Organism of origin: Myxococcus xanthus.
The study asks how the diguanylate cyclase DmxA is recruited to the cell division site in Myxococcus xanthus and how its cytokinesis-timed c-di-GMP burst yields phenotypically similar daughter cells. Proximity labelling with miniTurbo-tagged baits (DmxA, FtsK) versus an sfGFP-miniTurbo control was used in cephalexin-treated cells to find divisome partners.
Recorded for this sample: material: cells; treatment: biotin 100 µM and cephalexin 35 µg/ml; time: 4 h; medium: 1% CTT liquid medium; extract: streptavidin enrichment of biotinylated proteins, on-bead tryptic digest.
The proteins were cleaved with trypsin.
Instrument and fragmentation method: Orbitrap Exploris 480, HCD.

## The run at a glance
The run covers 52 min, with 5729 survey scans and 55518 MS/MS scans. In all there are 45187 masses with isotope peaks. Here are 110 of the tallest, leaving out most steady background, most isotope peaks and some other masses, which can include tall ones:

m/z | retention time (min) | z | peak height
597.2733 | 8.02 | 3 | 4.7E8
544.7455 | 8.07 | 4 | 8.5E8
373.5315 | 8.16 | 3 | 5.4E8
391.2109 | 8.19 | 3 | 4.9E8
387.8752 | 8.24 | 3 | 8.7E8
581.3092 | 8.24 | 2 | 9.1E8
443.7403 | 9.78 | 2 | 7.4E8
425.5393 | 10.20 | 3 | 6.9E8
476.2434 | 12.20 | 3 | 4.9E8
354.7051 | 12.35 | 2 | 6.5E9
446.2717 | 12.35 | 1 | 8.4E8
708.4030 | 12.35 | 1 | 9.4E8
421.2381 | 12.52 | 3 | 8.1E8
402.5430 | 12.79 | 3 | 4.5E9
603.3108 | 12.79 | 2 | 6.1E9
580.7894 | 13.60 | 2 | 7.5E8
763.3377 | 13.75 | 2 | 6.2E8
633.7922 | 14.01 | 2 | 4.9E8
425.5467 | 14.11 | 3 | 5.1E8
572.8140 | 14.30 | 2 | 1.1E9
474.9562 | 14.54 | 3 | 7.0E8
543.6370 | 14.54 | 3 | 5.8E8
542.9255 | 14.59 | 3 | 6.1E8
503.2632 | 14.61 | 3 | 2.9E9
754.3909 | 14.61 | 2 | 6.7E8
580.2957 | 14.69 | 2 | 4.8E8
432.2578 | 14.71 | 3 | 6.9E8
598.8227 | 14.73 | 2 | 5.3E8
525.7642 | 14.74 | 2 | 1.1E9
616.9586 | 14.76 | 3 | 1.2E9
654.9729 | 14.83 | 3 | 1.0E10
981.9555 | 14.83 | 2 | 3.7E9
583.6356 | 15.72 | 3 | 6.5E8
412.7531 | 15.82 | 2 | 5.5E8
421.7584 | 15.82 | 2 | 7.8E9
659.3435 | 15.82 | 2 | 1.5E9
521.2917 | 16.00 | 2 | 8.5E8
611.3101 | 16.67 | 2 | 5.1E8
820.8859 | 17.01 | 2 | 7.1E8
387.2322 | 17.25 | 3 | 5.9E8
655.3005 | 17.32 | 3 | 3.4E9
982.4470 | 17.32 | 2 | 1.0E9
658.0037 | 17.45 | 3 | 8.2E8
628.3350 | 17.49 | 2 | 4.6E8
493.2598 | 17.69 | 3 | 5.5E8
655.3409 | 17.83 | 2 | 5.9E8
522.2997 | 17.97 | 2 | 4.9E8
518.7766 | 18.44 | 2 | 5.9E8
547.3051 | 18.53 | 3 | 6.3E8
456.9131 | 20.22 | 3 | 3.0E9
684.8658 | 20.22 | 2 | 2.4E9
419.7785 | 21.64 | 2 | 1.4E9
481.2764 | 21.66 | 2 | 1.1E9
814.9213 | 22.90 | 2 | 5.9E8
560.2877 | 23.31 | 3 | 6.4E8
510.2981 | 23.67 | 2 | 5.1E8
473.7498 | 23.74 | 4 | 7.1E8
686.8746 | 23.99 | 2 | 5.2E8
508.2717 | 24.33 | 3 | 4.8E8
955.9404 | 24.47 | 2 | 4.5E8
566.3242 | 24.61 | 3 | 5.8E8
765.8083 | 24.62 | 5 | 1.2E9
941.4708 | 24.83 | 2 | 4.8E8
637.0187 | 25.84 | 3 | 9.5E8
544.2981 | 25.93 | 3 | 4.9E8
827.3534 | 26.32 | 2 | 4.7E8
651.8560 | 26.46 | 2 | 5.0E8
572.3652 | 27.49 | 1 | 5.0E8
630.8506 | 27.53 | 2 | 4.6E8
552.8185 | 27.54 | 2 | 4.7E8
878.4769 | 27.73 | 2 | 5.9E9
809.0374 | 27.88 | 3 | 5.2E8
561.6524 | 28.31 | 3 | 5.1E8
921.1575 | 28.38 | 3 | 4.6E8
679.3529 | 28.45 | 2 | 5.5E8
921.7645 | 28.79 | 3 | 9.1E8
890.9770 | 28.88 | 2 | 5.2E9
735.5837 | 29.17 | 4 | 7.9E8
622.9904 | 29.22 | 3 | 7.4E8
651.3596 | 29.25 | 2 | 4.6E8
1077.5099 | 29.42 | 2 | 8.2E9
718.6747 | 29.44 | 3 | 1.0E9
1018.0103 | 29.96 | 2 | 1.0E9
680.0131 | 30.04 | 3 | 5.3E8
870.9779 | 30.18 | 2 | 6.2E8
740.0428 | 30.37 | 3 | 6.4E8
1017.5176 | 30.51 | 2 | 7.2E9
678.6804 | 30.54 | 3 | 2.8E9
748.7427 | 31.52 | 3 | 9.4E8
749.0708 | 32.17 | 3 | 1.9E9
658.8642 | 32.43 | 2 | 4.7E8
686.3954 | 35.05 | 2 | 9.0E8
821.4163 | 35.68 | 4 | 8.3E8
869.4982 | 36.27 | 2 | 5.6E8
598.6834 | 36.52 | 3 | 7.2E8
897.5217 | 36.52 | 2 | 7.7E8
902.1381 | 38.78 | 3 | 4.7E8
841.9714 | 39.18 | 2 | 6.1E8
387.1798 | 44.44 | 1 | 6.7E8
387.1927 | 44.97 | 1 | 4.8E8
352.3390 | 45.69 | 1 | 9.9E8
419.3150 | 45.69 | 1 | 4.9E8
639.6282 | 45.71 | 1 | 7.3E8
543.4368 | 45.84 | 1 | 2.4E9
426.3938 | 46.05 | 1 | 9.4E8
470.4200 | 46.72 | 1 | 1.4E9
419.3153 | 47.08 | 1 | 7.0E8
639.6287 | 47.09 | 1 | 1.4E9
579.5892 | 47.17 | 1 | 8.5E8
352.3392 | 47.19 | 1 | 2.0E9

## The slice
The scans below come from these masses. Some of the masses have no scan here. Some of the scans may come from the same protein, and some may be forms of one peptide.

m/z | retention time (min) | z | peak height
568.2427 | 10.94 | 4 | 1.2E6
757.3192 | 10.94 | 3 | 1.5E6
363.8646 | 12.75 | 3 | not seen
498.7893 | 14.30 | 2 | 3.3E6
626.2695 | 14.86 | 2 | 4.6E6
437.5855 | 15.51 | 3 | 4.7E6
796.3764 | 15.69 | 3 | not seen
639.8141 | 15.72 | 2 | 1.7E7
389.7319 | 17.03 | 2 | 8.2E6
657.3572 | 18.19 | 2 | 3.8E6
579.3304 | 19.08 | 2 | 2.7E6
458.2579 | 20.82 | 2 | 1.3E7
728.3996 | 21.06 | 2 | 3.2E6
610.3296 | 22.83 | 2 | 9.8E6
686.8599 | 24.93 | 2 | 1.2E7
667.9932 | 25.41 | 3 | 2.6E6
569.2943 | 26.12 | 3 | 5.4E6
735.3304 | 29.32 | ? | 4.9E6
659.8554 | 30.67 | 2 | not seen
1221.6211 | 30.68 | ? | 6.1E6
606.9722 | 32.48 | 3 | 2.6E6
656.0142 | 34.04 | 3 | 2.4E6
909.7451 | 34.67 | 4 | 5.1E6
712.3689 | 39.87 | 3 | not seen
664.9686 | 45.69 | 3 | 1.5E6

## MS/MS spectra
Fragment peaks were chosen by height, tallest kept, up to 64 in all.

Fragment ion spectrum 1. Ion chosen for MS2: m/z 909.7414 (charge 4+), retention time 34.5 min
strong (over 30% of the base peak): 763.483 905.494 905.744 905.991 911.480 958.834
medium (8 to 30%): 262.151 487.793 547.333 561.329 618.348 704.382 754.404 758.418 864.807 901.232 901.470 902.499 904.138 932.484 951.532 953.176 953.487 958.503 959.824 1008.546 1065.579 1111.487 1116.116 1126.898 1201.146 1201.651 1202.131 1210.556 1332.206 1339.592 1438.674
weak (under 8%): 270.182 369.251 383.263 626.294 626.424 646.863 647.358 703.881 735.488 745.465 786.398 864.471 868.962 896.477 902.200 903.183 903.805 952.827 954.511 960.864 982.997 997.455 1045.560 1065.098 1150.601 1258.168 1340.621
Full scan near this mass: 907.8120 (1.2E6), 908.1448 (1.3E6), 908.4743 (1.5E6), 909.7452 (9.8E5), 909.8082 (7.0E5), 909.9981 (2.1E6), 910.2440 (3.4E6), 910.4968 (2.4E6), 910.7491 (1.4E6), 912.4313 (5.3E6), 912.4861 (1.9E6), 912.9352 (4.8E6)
Ions assigned: nothing assigned
Matches: none found

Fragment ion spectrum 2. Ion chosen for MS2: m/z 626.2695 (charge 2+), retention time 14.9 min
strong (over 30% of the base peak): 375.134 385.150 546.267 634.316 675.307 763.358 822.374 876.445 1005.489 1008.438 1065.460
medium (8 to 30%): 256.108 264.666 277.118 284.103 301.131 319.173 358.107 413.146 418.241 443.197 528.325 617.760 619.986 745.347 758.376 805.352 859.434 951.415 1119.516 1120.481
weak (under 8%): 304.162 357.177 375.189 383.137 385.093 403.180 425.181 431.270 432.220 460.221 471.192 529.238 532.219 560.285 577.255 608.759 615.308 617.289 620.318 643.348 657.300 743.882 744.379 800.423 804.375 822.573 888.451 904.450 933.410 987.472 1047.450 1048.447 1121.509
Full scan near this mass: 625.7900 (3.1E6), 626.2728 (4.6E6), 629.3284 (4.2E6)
Ions assigned: y2 304.162; y3 432.220; y4 546.267; y5 675.307; y6 822.374; y7 951.415; y8 1008.438; y9 1065.460; b3 301.131; y4-NH3 529.238; y5-H2O 657.300; y6-NH3 805.352; y6-NH3 2+ 403.180; y7-H2O 933.410; y9-H2O 1047.450; prec-NH3 2+ 617.760
Matches: {"WGGEFENQER": 0.90}
Protein: Heavy metal efflux pump, CzcA family (MXAN_7437, Q1CVN1)

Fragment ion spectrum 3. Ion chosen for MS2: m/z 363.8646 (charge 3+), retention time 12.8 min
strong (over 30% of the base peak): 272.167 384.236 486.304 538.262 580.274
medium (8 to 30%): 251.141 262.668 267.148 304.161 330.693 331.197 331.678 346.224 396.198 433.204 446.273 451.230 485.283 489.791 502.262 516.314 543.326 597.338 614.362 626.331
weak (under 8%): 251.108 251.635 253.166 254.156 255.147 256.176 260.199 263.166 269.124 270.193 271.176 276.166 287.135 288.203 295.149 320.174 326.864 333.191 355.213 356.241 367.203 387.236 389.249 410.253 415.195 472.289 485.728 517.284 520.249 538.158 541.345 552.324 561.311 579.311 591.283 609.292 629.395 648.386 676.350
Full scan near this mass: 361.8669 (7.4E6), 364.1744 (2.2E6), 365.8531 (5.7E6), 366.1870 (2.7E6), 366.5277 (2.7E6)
Ions assigned: y2 304.161; y3 451.230; y4 538.262; b2 270.193; b3 384.236; b5 552.324; y2-NH3 287.135; y4-H2O 520.249; y5-H2O 591.283; b2-NH3 253.166; a3 356.241
Matches: {"LRNPASFER": 0.99}
Protein: Serine/threonine protein kinase (MXAN_4479, Q1D3X5)

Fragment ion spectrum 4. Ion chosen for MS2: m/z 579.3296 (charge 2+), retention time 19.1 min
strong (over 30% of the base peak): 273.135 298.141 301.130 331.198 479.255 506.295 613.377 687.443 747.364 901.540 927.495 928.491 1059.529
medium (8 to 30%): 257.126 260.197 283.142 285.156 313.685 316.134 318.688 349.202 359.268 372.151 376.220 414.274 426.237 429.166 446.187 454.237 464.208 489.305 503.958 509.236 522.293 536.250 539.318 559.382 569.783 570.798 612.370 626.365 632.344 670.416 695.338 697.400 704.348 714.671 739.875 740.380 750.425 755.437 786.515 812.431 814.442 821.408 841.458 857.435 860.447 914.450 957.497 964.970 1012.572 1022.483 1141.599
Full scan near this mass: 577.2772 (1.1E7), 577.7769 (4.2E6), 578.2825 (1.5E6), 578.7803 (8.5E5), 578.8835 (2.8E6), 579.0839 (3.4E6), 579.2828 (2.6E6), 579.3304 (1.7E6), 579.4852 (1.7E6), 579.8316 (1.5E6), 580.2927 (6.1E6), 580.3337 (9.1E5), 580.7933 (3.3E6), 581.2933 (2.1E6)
Ions assigned: y2 260.197; y3 359.268; y5 559.382; y6 687.443; y7 786.515; y8 901.540; b3 257.126; b4 372.151; y6-NH3 670.416; y9-NH3 1012.572; y9-H2O 2+ 506.295
Matches: {"GAQDVQSIVLK": 0.99}
Protein: Heavy metal efflux pump, CzcA family (MXAN_7437, Q1CVN1)

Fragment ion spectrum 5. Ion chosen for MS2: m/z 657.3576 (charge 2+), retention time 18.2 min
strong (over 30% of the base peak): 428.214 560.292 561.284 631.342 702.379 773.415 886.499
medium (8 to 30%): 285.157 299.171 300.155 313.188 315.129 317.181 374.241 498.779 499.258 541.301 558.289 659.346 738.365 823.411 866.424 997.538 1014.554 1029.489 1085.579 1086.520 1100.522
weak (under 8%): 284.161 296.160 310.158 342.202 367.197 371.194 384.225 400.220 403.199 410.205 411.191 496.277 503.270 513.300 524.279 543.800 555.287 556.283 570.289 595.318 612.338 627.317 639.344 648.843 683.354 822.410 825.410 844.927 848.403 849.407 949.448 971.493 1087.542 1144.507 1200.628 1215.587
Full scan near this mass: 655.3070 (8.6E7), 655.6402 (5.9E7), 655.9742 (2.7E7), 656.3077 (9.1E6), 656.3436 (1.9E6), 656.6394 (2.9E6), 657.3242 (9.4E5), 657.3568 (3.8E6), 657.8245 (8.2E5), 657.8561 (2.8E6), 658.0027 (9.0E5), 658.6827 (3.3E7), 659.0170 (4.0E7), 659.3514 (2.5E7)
Ions assigned: y6 702.379; y8 886.499; y10 1014.554; y11 1085.579; b3 300.155; b5 428.214; b6 499.258; b7 612.338; y10-NH3 997.538; y10-H2O 2+ 498.779; b5-H2O 410.205; a5 400.220; prec-NH3 2+ 648.843; int(GAAL) 313.188; int(IEV) 342.202
Matches: {"VEAGAALIEVDAR": 0.90}
Protein: a variant or close relative of Efflux transporter, HAE1 family, MFP subunit (MXAN_5031, Q1D2D7)
Probable second peptide in the scan: LNAQLAAAGENIK (2+, m/z 656.86): b3 299.171; y3 374.241; y6 631.342; y8 773.415

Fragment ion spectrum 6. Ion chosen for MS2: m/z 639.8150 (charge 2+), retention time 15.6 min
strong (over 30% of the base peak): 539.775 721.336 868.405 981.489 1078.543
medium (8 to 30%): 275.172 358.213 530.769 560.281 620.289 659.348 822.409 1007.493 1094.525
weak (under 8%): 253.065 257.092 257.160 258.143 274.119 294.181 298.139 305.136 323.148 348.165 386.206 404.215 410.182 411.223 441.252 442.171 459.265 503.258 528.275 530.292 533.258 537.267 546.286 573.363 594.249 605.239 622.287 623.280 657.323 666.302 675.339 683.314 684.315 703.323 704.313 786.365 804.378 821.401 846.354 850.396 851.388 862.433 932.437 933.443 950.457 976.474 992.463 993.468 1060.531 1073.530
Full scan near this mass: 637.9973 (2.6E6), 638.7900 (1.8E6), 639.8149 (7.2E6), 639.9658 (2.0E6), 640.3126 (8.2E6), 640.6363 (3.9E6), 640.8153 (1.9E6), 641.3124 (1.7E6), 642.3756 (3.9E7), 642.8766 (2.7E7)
Ions assigned: y2 275.172; y3 404.215; y4 533.258; y5 620.289; y6 721.336; y7 868.405; y8 981.489; y9 1078.543; y9 2+ 539.775; b3 298.139; b4 411.223; y2-H2O 257.160; y2-NH3 258.143; y3-H2O 386.206; y6-H2O 703.323; y6-NH3 704.313; y7-H2O 850.396; y9-H2O 1060.531; y9-H2O 2+ 530.769; int(PLF) 358.213; int(PLFTSE) 675.339
Matches: {"AEPLFTSEEQK": 0.99}
Protein: NAD(P)H-dependent oxidoreductase subunit E (HNV28_31865, A0A4Y6CAS2)

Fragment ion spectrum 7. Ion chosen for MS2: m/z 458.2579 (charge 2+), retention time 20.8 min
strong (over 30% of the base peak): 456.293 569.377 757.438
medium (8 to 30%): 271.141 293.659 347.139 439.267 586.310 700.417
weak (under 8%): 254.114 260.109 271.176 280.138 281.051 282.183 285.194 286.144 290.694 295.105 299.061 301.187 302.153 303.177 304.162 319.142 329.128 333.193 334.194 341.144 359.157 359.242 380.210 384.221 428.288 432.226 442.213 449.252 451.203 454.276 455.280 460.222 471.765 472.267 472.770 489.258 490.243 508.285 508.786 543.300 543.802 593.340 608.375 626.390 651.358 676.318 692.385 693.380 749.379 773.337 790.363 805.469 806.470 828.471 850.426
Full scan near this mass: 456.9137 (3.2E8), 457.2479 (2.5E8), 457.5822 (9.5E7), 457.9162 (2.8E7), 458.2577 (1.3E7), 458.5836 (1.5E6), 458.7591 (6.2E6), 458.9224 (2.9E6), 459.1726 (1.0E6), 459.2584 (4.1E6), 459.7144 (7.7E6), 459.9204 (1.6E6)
Ions assigned: y3 359.242; y4 456.293; y5 569.377; y5 2+ 285.194; y6 700.417; y7 757.438; y8 828.471; b4 347.139; b5 460.222; y2-NH3 271.176; y4-NH3 439.267; b4-H2O 329.128; b5-H2O 442.213; a4 319.142; a5 432.226; prec-H2O 2+ 449.252; int(LPA) 282.183; int(GML) 302.153
Matches: {"SAGMLPALR": 0.99}
Protein: NAD(P)H-dependent oxidoreductase subunit E (HNV28_31865, A0A4Y6CAS2)

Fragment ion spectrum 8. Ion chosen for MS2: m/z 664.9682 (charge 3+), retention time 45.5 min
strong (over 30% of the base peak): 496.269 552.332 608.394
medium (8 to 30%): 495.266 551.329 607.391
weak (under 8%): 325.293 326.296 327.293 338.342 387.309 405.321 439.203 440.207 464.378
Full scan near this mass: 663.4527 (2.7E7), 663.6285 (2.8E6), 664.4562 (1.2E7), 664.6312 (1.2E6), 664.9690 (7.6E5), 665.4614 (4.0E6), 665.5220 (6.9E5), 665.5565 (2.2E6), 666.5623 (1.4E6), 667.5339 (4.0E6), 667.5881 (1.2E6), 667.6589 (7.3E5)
Ions assigned: nothing assigned
Matches: unknown

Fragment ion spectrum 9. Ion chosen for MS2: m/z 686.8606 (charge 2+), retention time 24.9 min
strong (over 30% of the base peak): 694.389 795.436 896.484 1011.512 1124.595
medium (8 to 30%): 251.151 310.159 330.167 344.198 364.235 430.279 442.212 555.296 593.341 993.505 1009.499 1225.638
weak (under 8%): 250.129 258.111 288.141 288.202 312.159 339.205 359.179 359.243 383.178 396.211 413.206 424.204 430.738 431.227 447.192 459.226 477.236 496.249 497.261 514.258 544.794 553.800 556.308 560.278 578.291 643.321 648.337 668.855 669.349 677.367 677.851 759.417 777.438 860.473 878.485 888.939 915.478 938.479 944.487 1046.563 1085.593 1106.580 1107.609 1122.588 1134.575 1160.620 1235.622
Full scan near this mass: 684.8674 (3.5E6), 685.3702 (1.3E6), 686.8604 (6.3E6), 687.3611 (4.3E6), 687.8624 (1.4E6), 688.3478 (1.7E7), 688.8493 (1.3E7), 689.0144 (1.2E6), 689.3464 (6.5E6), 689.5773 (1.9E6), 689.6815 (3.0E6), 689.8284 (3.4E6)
Ions assigned: y2 288.202; y3 359.243; y4 430.279; y5 593.341; y6 694.389; y7 795.436; y8 896.484; y9 1011.512; y10 1124.595; y11 1225.638; b4 477.236; y6-NH3 677.367; y8-H2O 878.485; y9-H2O 993.505; y9-H2O 2+ 497.261; y10-H2O 1106.580; y10-H2O 2+ 553.800; b3-H2O 344.198; b4-H2O 459.226; b5-H2O 560.278; prec-H2O 2+ 677.851; int(TID) 330.167
Matches: {"FTIDTTTYAALR": 0.99}
Protein: Serine/threonine protein kinase (MXAN_4479, Q1D3X5)

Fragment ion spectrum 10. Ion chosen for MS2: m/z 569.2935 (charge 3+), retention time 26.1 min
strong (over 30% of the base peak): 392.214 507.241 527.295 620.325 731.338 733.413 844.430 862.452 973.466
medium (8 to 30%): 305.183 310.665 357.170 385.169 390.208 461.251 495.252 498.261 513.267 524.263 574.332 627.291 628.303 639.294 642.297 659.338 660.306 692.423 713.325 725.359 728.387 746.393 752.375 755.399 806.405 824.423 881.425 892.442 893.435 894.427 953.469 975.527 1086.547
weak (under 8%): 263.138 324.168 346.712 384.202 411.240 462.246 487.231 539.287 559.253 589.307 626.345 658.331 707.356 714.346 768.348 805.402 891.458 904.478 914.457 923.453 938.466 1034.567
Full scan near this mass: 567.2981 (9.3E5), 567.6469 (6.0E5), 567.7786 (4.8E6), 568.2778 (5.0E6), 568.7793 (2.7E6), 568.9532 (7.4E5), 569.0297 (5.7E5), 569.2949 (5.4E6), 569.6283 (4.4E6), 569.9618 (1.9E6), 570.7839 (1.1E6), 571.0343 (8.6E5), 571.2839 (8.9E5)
Ions assigned: y3 305.183; y4 392.214; y5 507.241; y6 620.325; y6 2+ 310.665; y7 733.413; y8 862.452; y9 975.527; b5 559.253; b6 660.306; b7 731.338; b8 844.430; b9 973.466; b9 2+ 487.231; b10 1086.547; b6-H2O 642.297; b7-H2O 713.325; b7-H2O 2+ 357.170; int(PDTA) 385.169
Matches: {"SMKPDTALEILDSTGK": 0.99}
Protein: Efflux transporter, HAE1 family, MFP subunit (MXAN_5031, Q1D2D7)
Probable second peptide in the scan: GRPLDEGVEIDFAMR (3+, m/z 568.95): y4 524.263; y5 639.294; b7 725.359; y6 752.375; b8 824.423; b9 953.469

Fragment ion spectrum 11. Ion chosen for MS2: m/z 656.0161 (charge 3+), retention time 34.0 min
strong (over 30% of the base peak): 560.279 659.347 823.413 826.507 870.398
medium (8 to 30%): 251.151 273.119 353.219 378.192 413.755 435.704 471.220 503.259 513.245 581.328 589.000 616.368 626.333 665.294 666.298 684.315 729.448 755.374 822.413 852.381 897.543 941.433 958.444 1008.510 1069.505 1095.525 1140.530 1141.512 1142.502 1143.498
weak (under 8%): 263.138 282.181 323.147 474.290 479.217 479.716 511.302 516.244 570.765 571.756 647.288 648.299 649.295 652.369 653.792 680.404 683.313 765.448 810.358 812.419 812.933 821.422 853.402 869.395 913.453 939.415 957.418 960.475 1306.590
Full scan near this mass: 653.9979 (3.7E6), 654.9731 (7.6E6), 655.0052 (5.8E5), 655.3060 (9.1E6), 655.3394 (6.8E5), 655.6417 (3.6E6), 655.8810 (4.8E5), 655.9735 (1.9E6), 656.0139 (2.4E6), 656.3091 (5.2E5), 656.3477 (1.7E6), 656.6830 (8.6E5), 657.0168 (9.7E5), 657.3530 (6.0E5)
Ions assigned: y4 474.290; y6 616.368; y7 729.448; y8 826.507; y8 2+ 413.755; y9 897.543; b2 251.151; b4 513.245; b5 626.333; b6 755.374; b6 2+ 378.192; b7 870.398; b7 2+ 435.704; b8 941.433; b8 2+ 471.220; b9 1069.505; b10 1140.530; b10 2+ 570.765; b7-H2O 852.381; int(API) 282.181; int(APIA) 353.219; int(PIAALD) 581.328
Matches: {"HLFDLEDAQAPIAALDVK": 0.99}
Protein: Serine/threonine protein kinase (MXAN_4479, Q1D3X5)
Probable second peptide in the scan: NAHSATTWSGQYVGGAEAR (3+, m/z 654.97): b3 323.147; y5 503.259; y6 560.279; y7 659.347; b7 683.313; y8 822.413; b8 869.395

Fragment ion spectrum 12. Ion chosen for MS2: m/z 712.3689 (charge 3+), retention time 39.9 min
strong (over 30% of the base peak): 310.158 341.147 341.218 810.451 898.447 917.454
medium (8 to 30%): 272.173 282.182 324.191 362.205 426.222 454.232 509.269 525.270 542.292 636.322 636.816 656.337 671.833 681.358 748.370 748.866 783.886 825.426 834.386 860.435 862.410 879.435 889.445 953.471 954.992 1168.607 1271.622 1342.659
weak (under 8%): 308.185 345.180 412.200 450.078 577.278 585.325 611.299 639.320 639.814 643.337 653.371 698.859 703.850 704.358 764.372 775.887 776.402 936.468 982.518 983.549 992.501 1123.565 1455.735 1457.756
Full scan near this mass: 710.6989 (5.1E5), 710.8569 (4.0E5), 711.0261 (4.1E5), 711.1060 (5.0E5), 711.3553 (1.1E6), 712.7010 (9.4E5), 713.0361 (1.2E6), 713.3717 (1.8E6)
Ions assigned: nothing assigned
Matches: none found

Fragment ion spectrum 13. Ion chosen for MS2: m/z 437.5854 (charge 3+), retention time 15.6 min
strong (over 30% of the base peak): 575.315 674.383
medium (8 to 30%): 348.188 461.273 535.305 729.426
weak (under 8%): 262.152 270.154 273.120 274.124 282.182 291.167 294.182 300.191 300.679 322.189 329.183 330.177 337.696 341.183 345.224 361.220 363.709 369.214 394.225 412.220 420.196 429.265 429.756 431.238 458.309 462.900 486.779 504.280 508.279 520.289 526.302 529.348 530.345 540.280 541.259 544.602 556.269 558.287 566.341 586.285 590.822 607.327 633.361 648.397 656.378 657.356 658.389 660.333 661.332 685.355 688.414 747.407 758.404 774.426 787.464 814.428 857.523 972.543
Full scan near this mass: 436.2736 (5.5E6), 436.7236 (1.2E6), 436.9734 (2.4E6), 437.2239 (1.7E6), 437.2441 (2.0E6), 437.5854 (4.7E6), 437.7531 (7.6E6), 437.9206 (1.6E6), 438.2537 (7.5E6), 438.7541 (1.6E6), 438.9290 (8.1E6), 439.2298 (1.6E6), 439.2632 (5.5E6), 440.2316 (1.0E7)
Ions assigned: y3 345.224; y4 458.309; y5 529.348; y6 658.389; y7 729.426; y8 857.523; y8 2+ 429.265; y9 972.543; y9 2+ 486.779; y10 2+ 535.305; y10-H2O 2+ 526.302; y11-NH3 2+ 590.822
Matches: {"LQPDKAEALVAR": 0.99}
Protein: Phosphoribosyl amino imidizole carboxylase-like protein (Q8VQZ2)

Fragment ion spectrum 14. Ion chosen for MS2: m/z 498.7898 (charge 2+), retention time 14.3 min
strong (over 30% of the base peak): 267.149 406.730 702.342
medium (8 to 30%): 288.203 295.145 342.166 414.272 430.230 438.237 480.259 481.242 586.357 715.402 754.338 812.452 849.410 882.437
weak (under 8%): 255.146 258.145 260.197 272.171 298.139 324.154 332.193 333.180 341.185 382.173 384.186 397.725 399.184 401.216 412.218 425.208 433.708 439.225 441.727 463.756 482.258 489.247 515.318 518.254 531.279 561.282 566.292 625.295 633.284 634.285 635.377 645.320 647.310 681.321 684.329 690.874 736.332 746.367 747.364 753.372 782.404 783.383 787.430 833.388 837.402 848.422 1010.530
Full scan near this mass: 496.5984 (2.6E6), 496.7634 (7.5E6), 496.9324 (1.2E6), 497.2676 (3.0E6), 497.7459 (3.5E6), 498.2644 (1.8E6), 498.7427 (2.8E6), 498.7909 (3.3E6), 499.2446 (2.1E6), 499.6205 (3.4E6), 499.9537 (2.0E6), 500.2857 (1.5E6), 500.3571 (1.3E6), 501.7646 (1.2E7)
Ions assigned: y4 414.272; y5 515.318; y6 586.357; y7 715.402; y8 812.452; y8 2+ 406.730; b5 482.258; y8-H2O 2+ 397.725; int(APE) 298.139
Matches: {"LAPEATPLGK": 0.99}
Protein: Heavy metal efflux pump, CzcA family (MXAN_7437, Q1CVN1)
Probable second peptide in the scan: FFGNTPEGK (2+, m/z 498.74): b2 295.145; y3 333.180; y4 430.230; y5 531.279; y6 645.320; y7 702.342; y8 849.410

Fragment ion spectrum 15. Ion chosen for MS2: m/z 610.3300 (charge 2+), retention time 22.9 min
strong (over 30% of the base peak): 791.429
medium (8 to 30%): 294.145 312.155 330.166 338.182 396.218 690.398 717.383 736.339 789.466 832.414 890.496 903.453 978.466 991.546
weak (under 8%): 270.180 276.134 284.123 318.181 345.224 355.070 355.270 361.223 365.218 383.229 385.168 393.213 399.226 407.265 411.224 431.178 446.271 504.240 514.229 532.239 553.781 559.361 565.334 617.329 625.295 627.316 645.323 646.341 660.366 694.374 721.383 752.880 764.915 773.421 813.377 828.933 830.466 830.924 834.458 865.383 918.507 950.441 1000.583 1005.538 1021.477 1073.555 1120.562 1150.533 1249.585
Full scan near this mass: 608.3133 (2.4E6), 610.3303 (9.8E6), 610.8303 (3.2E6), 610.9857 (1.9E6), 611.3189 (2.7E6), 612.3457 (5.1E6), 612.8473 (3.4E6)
Ions assigned: y3 407.265; y5 565.334; y6 694.374; y7 791.429; y7 2+ 396.218; y8 890.496; y9 991.546; b3 330.166; b10 1073.555; y7-H2O 773.421; b3-H2O 312.155; b4-H2O 411.224; int(PEG) 284.123; int(PEGTF) 532.239; int(PEGTFL) 645.323
Matches: {"EVTVPEGTFLK": 0.99}
Protein: Heavy metal efflux pump, CzcA family (MXAN_7437, Q1CVN1)

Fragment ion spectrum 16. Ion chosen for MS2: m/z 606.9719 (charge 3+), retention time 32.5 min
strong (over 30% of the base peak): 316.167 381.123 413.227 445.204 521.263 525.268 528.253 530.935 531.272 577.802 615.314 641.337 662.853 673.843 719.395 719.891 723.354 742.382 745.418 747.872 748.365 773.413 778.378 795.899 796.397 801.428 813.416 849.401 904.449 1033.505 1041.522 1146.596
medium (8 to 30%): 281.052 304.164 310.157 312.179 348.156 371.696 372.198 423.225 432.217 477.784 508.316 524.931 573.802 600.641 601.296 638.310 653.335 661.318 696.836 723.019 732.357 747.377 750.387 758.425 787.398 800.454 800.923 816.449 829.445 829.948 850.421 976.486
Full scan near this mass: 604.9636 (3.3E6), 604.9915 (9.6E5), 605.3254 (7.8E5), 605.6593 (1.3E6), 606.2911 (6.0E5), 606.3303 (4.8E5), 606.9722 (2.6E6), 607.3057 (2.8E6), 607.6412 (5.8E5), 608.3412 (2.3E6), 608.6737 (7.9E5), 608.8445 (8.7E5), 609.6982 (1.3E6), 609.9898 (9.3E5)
Ions assigned: y2 312.179; y3 413.227; y4 528.253; y5 641.337; y6 742.382; y6 2+ 371.696; y7 813.416; y8 976.486; y9 1033.505; y10 1146.596; y10 2+ 573.802; y11 2+ 638.310; y12 2+ 673.843; y13 2+ 747.377; y14 2+ 795.899; y14 3+ 530.935; y7-NH3 796.397; y14-NH3 2+ 787.398; prec-NH3 3+ 601.296; int(PFA) 316.167; int(FAE) 348.156; int(PFAELG) 615.314; y14 3+ M+1 531.272; y13 2+ M+1 747.872
Matches: {"DLPFAELGYATLDTHR": 0.99}
Protein: Phosphoribosyl amino imidizole carboxylase-like protein (Q8VQZ2)

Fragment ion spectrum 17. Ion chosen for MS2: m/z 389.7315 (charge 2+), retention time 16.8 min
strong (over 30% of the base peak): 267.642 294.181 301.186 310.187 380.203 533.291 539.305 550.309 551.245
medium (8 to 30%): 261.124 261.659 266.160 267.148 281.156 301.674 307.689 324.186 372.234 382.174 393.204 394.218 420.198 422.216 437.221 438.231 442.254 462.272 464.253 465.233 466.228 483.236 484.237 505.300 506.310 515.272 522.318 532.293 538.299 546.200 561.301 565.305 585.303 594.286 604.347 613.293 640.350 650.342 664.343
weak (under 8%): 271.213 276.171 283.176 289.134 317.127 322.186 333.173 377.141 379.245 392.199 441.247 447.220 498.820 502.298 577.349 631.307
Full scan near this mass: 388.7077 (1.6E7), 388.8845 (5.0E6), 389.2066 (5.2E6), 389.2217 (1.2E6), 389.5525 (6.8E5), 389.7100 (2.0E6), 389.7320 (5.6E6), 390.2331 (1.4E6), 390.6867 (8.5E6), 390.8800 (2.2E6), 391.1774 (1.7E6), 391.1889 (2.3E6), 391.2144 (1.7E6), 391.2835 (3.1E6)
Ions assigned: nothing assigned
Matches: unassigned
Part of the spectrum fits: KVSFAAPYPGK (3+, m/z 388.88): y3 301.186; b4 462.272; y4 464.253; y5 561.301; b6 604.347

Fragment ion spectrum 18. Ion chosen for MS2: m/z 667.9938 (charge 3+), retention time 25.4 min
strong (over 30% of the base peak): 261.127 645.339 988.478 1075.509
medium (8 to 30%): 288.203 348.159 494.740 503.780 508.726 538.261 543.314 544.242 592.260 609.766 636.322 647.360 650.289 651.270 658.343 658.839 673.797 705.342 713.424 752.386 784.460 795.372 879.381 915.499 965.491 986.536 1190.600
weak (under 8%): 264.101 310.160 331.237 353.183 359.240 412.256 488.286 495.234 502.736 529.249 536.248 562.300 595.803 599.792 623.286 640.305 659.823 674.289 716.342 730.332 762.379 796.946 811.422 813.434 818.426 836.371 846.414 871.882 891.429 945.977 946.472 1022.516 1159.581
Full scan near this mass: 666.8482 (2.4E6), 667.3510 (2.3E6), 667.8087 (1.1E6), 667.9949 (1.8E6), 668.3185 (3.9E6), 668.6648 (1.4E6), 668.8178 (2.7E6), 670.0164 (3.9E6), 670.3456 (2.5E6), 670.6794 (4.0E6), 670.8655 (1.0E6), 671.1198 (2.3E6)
Ions assigned: y3 331.237; y5 543.314; y7 713.424; y8 784.460; y9 915.499; y10 986.536; y11 2+ 562.300; b4 536.248; b5 651.270; b7 879.381; b8 2+ 508.726; b9 2+ 544.242; b10 2+ 609.766; b12 2+ 673.797; b13 2+ 730.332; b15 2+ 836.371; b16 2+ 871.882
Matches: {"YRSEDVEHAMAGLPDALK": 0.99}
Protein: Serine/threonine protein kinase (MXAN_4479, Q1D3X5)
Probable second peptide in the scan: M[Oxidation]LSPEDMVELR (2+, m/z 668.32): b2 261.127; y2 288.203; b3 348.159; y5 647.360; y6 762.379; y7 891.429; y8 988.478; y9 1075.509

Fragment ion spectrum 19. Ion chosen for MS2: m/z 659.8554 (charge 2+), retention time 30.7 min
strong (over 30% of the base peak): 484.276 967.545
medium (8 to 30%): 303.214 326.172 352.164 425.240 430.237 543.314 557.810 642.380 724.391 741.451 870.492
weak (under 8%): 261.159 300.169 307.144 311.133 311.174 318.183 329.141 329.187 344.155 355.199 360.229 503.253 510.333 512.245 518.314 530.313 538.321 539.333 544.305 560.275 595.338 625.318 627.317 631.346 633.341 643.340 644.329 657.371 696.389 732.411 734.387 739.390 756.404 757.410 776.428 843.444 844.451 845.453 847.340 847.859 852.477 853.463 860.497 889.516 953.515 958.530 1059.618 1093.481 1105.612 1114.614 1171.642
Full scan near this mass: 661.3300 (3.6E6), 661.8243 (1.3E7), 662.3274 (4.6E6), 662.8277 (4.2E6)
Ions assigned: y5 543.314; y6 642.380; y7 741.451; y8 870.492; y9 967.545; y9 2+ 484.276; y10 1114.614; y10 2+ 557.810; y11 1171.642; b3 352.164; y3-H2O 355.199; y8-H2O 852.477; y8-NH3 853.463; int(PEV) 326.172; int(PEVV) 425.240; int(PEVVL) 538.321
Matches: {"FGFPEVVLGEPK": 0.99}
Protein: Phosphoribosyl amino imidizole carboxylase-like protein (Q8VQZ2)

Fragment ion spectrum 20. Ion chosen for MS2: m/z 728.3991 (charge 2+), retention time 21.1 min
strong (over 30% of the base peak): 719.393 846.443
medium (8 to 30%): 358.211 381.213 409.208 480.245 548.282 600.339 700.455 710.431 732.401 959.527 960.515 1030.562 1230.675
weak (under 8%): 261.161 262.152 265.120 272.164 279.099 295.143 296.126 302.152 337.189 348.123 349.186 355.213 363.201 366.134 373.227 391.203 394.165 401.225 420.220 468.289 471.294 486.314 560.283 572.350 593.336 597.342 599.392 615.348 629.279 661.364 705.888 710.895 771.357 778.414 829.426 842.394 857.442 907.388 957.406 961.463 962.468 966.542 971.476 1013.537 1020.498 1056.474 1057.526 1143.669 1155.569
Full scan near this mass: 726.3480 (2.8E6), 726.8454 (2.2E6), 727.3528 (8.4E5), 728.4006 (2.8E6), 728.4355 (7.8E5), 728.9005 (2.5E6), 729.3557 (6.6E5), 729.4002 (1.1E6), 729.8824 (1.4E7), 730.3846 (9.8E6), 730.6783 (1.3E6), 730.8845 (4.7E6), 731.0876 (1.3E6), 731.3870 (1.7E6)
Ions assigned: y2 262.152; y3 349.186; y4 420.220; y5 548.282; y6 661.364; y7 732.401; y8 846.443; y9 959.527; y10 1030.562; y11 1143.669; y12 1230.675; y8-NH3 829.426; y10-NH3 1013.537; b3-H2O 295.143; b3-NH3 296.126; b4-NH3 409.208; b5-NH3 480.245; b6-NH3 593.336; b8-NH3 778.414; prec-H2O 2+ 719.393
Matches: {"QPSIAINAIQASSR": 0.99}
Protein: M20/M25/M40 family metallo-hydrolase (HNV28_25335, A0A7Y4ILT6)

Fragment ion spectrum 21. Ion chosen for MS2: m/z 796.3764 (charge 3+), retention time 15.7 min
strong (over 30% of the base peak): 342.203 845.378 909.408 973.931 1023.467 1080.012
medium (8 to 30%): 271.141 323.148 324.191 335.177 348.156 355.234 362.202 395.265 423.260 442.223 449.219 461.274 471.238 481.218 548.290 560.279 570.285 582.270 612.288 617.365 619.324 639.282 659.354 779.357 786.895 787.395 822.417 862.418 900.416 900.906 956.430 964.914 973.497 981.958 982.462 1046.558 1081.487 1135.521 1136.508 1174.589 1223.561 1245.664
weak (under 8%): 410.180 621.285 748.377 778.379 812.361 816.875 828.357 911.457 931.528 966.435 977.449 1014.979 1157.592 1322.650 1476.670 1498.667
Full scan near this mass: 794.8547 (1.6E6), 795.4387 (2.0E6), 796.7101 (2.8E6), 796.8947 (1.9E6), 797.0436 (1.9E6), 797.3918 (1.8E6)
Ions assigned: y3 335.177; y4 449.219; y5 548.290; y6 619.324; y7 748.377; y8 862.418; y9 977.449; y11 1135.521; y15 2+ 816.875; y16 2+ 845.378; y17 2+ 909.408; y18 2+ 973.931; y19 2+ 1023.467; y20 2+ 1080.012; b3 342.203; y17-H2O 2+ 900.416; y17-NH3 2+ 900.906; y18-H2O 2+ 964.914; b3-H2O 324.191; b4-H2O 423.260
Matches: {"EVLVEQGRPEDGTDNEAVNMGK": 0.99}
Protein: Heavy metal efflux pump, CzcA family (MXAN_7437, Q1CVN1)

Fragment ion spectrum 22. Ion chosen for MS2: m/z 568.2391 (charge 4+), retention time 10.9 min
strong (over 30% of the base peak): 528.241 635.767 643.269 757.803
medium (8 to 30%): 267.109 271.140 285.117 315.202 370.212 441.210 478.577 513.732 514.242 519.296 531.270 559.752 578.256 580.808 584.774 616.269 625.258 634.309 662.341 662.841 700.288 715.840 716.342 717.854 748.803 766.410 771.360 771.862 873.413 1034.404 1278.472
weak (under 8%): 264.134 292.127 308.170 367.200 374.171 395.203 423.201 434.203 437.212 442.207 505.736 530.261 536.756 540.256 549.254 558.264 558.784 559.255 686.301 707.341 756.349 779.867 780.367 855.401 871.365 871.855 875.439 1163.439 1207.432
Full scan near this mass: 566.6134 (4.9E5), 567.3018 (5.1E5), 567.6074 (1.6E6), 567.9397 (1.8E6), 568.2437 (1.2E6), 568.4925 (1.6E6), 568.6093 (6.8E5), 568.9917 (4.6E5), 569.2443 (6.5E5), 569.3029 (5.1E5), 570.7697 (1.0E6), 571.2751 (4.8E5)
Ions assigned: y2 285.117; y4 441.210; y5 528.241; y6 643.269; y7 756.349; b3 308.170; b4 395.203; b10 2+ 513.732; b11 2+ 578.256; b12 2+ 635.767; b13 2+ 700.288; b14 2+ 757.803; b16 2+ 871.855; y2-H2O 267.109; y4-H2O 423.201; y6-H2O 625.258; b14-H2O 2+ 748.803
Matches: {"HVASTGSRDDEDEDLDSGVEH": 0.99}
Protein: Heavy metal efflux pump, CzcA family (MXAN_7437, Q1CVN1)

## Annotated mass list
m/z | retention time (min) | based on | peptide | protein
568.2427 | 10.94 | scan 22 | HVASTGSRDDEDEDLDSGVEH | Heavy metal efflux pump, CzcA family (Q1CVN1)
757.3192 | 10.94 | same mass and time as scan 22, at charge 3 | HVASTGSRDDEDEDLDSGVEH | Heavy metal efflux pump, CzcA family (Q1CVN1)
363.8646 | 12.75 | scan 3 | LRNPASFER | Serine/threonine protein kinase (Q1D3X5)
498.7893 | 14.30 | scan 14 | LAPEATPLGK | Heavy metal efflux pump, CzcA family (Q1CVN1)
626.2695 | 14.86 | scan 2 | WGGEFENQER | Heavy metal efflux pump, CzcA family (Q1CVN1)
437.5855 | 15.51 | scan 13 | LQPDKAEALVAR | Phosphoribosyl amino imidizole carboxylase-like protein (Q8VQZ2)
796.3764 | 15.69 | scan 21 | EVLVEQGRPEDGTDNEAVNMGK | Heavy metal efflux pump, CzcA family (Q1CVN1)
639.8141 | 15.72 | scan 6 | AEPLFTSEEQK | NAD(P)H-dependent oxidoreductase subunit E (A0A4Y6CAS2)
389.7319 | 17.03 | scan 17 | unlabelled | -
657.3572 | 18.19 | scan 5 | VEAGAALIEVDAR | a variant or close relative of Efflux transporter, HAE1 family, MFP subunit (Q1D2D7)
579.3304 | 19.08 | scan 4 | GAQDVQSIVLK | Heavy metal efflux pump, CzcA family (Q1CVN1)
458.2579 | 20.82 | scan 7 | SAGMLPALR | NAD(P)H-dependent oxidoreductase subunit E (A0A4Y6CAS2)
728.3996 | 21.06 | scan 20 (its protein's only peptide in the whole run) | QPSIAINAIQASSR | M20/M25/M40 family metallo-hydrolase (A0A7Y4ILT6) (rests on one peptide)
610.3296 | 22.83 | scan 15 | EVTVPEGTFLK | Heavy metal efflux pump, CzcA family (Q1CVN1)
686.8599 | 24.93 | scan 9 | FTIDTTTYAALR | Serine/threonine protein kinase (Q1D3X5)
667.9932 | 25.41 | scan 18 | YRSEDVEHAMAGLPDALK | Serine/threonine protein kinase (Q1D3X5)
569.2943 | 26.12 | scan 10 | SMKPDTALEILDSTGK | Efflux transporter, HAE1 family, MFP subunit (Q1D2D7)
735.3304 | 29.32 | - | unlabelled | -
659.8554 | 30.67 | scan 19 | FGFPEVVLGEPK | Phosphoribosyl amino imidizole carboxylase-like protein (Q8VQZ2)
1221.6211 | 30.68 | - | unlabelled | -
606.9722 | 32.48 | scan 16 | DLPFAELGYATLDTHR | Phosphoribosyl amino imidizole carboxylase-like protein (Q8VQZ2)
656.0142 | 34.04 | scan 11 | HLFDLEDAQAPIAALDVK | Serine/threonine protein kinase (Q1D3X5)
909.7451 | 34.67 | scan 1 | unlabelled | -
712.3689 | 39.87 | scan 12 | unlabelled | -
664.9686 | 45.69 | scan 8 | unlabelled | -

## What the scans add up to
- Scans 2, 4, 14, 15, 21 and 22: 6 peptides of Heavy metal efflux pump, CzcA family (MXAN_7437, Q1CVN1). These scans cover residues 127-136, 235-245, 592-613, 836-856 and 1020-1040 of its 1057 residues.
- Scans 3, 9, 11 and 18: 4 peptides of Serine/threonine protein kinase (MXAN_4479, Q1D3X5). These scans cover residues 33-44, 75-83, 252-269 and 288-305 of its 388 residues.
- Scans 5 and 10: 2 peptides of Efflux transporter, HAE1 family, MFP subunit (MXAN_5031, Q1D2D7) or of its close relatives.
- Scans 6 and 7: 2 peptides of NAD(P)H-dependent oxidoreductase subunit E (HNV28_31865, A0A4Y6CAS2). These scans cover residues 2-12 and 31-39 of its 162 residues.
- Scans 13, 16 and 19: 3 peptides of Phosphoribosyl amino imidizole carboxylase-like protein (Q8VQZ2). These scans cover residues 29-44, 48-59 and 83-94 of its 250 residues.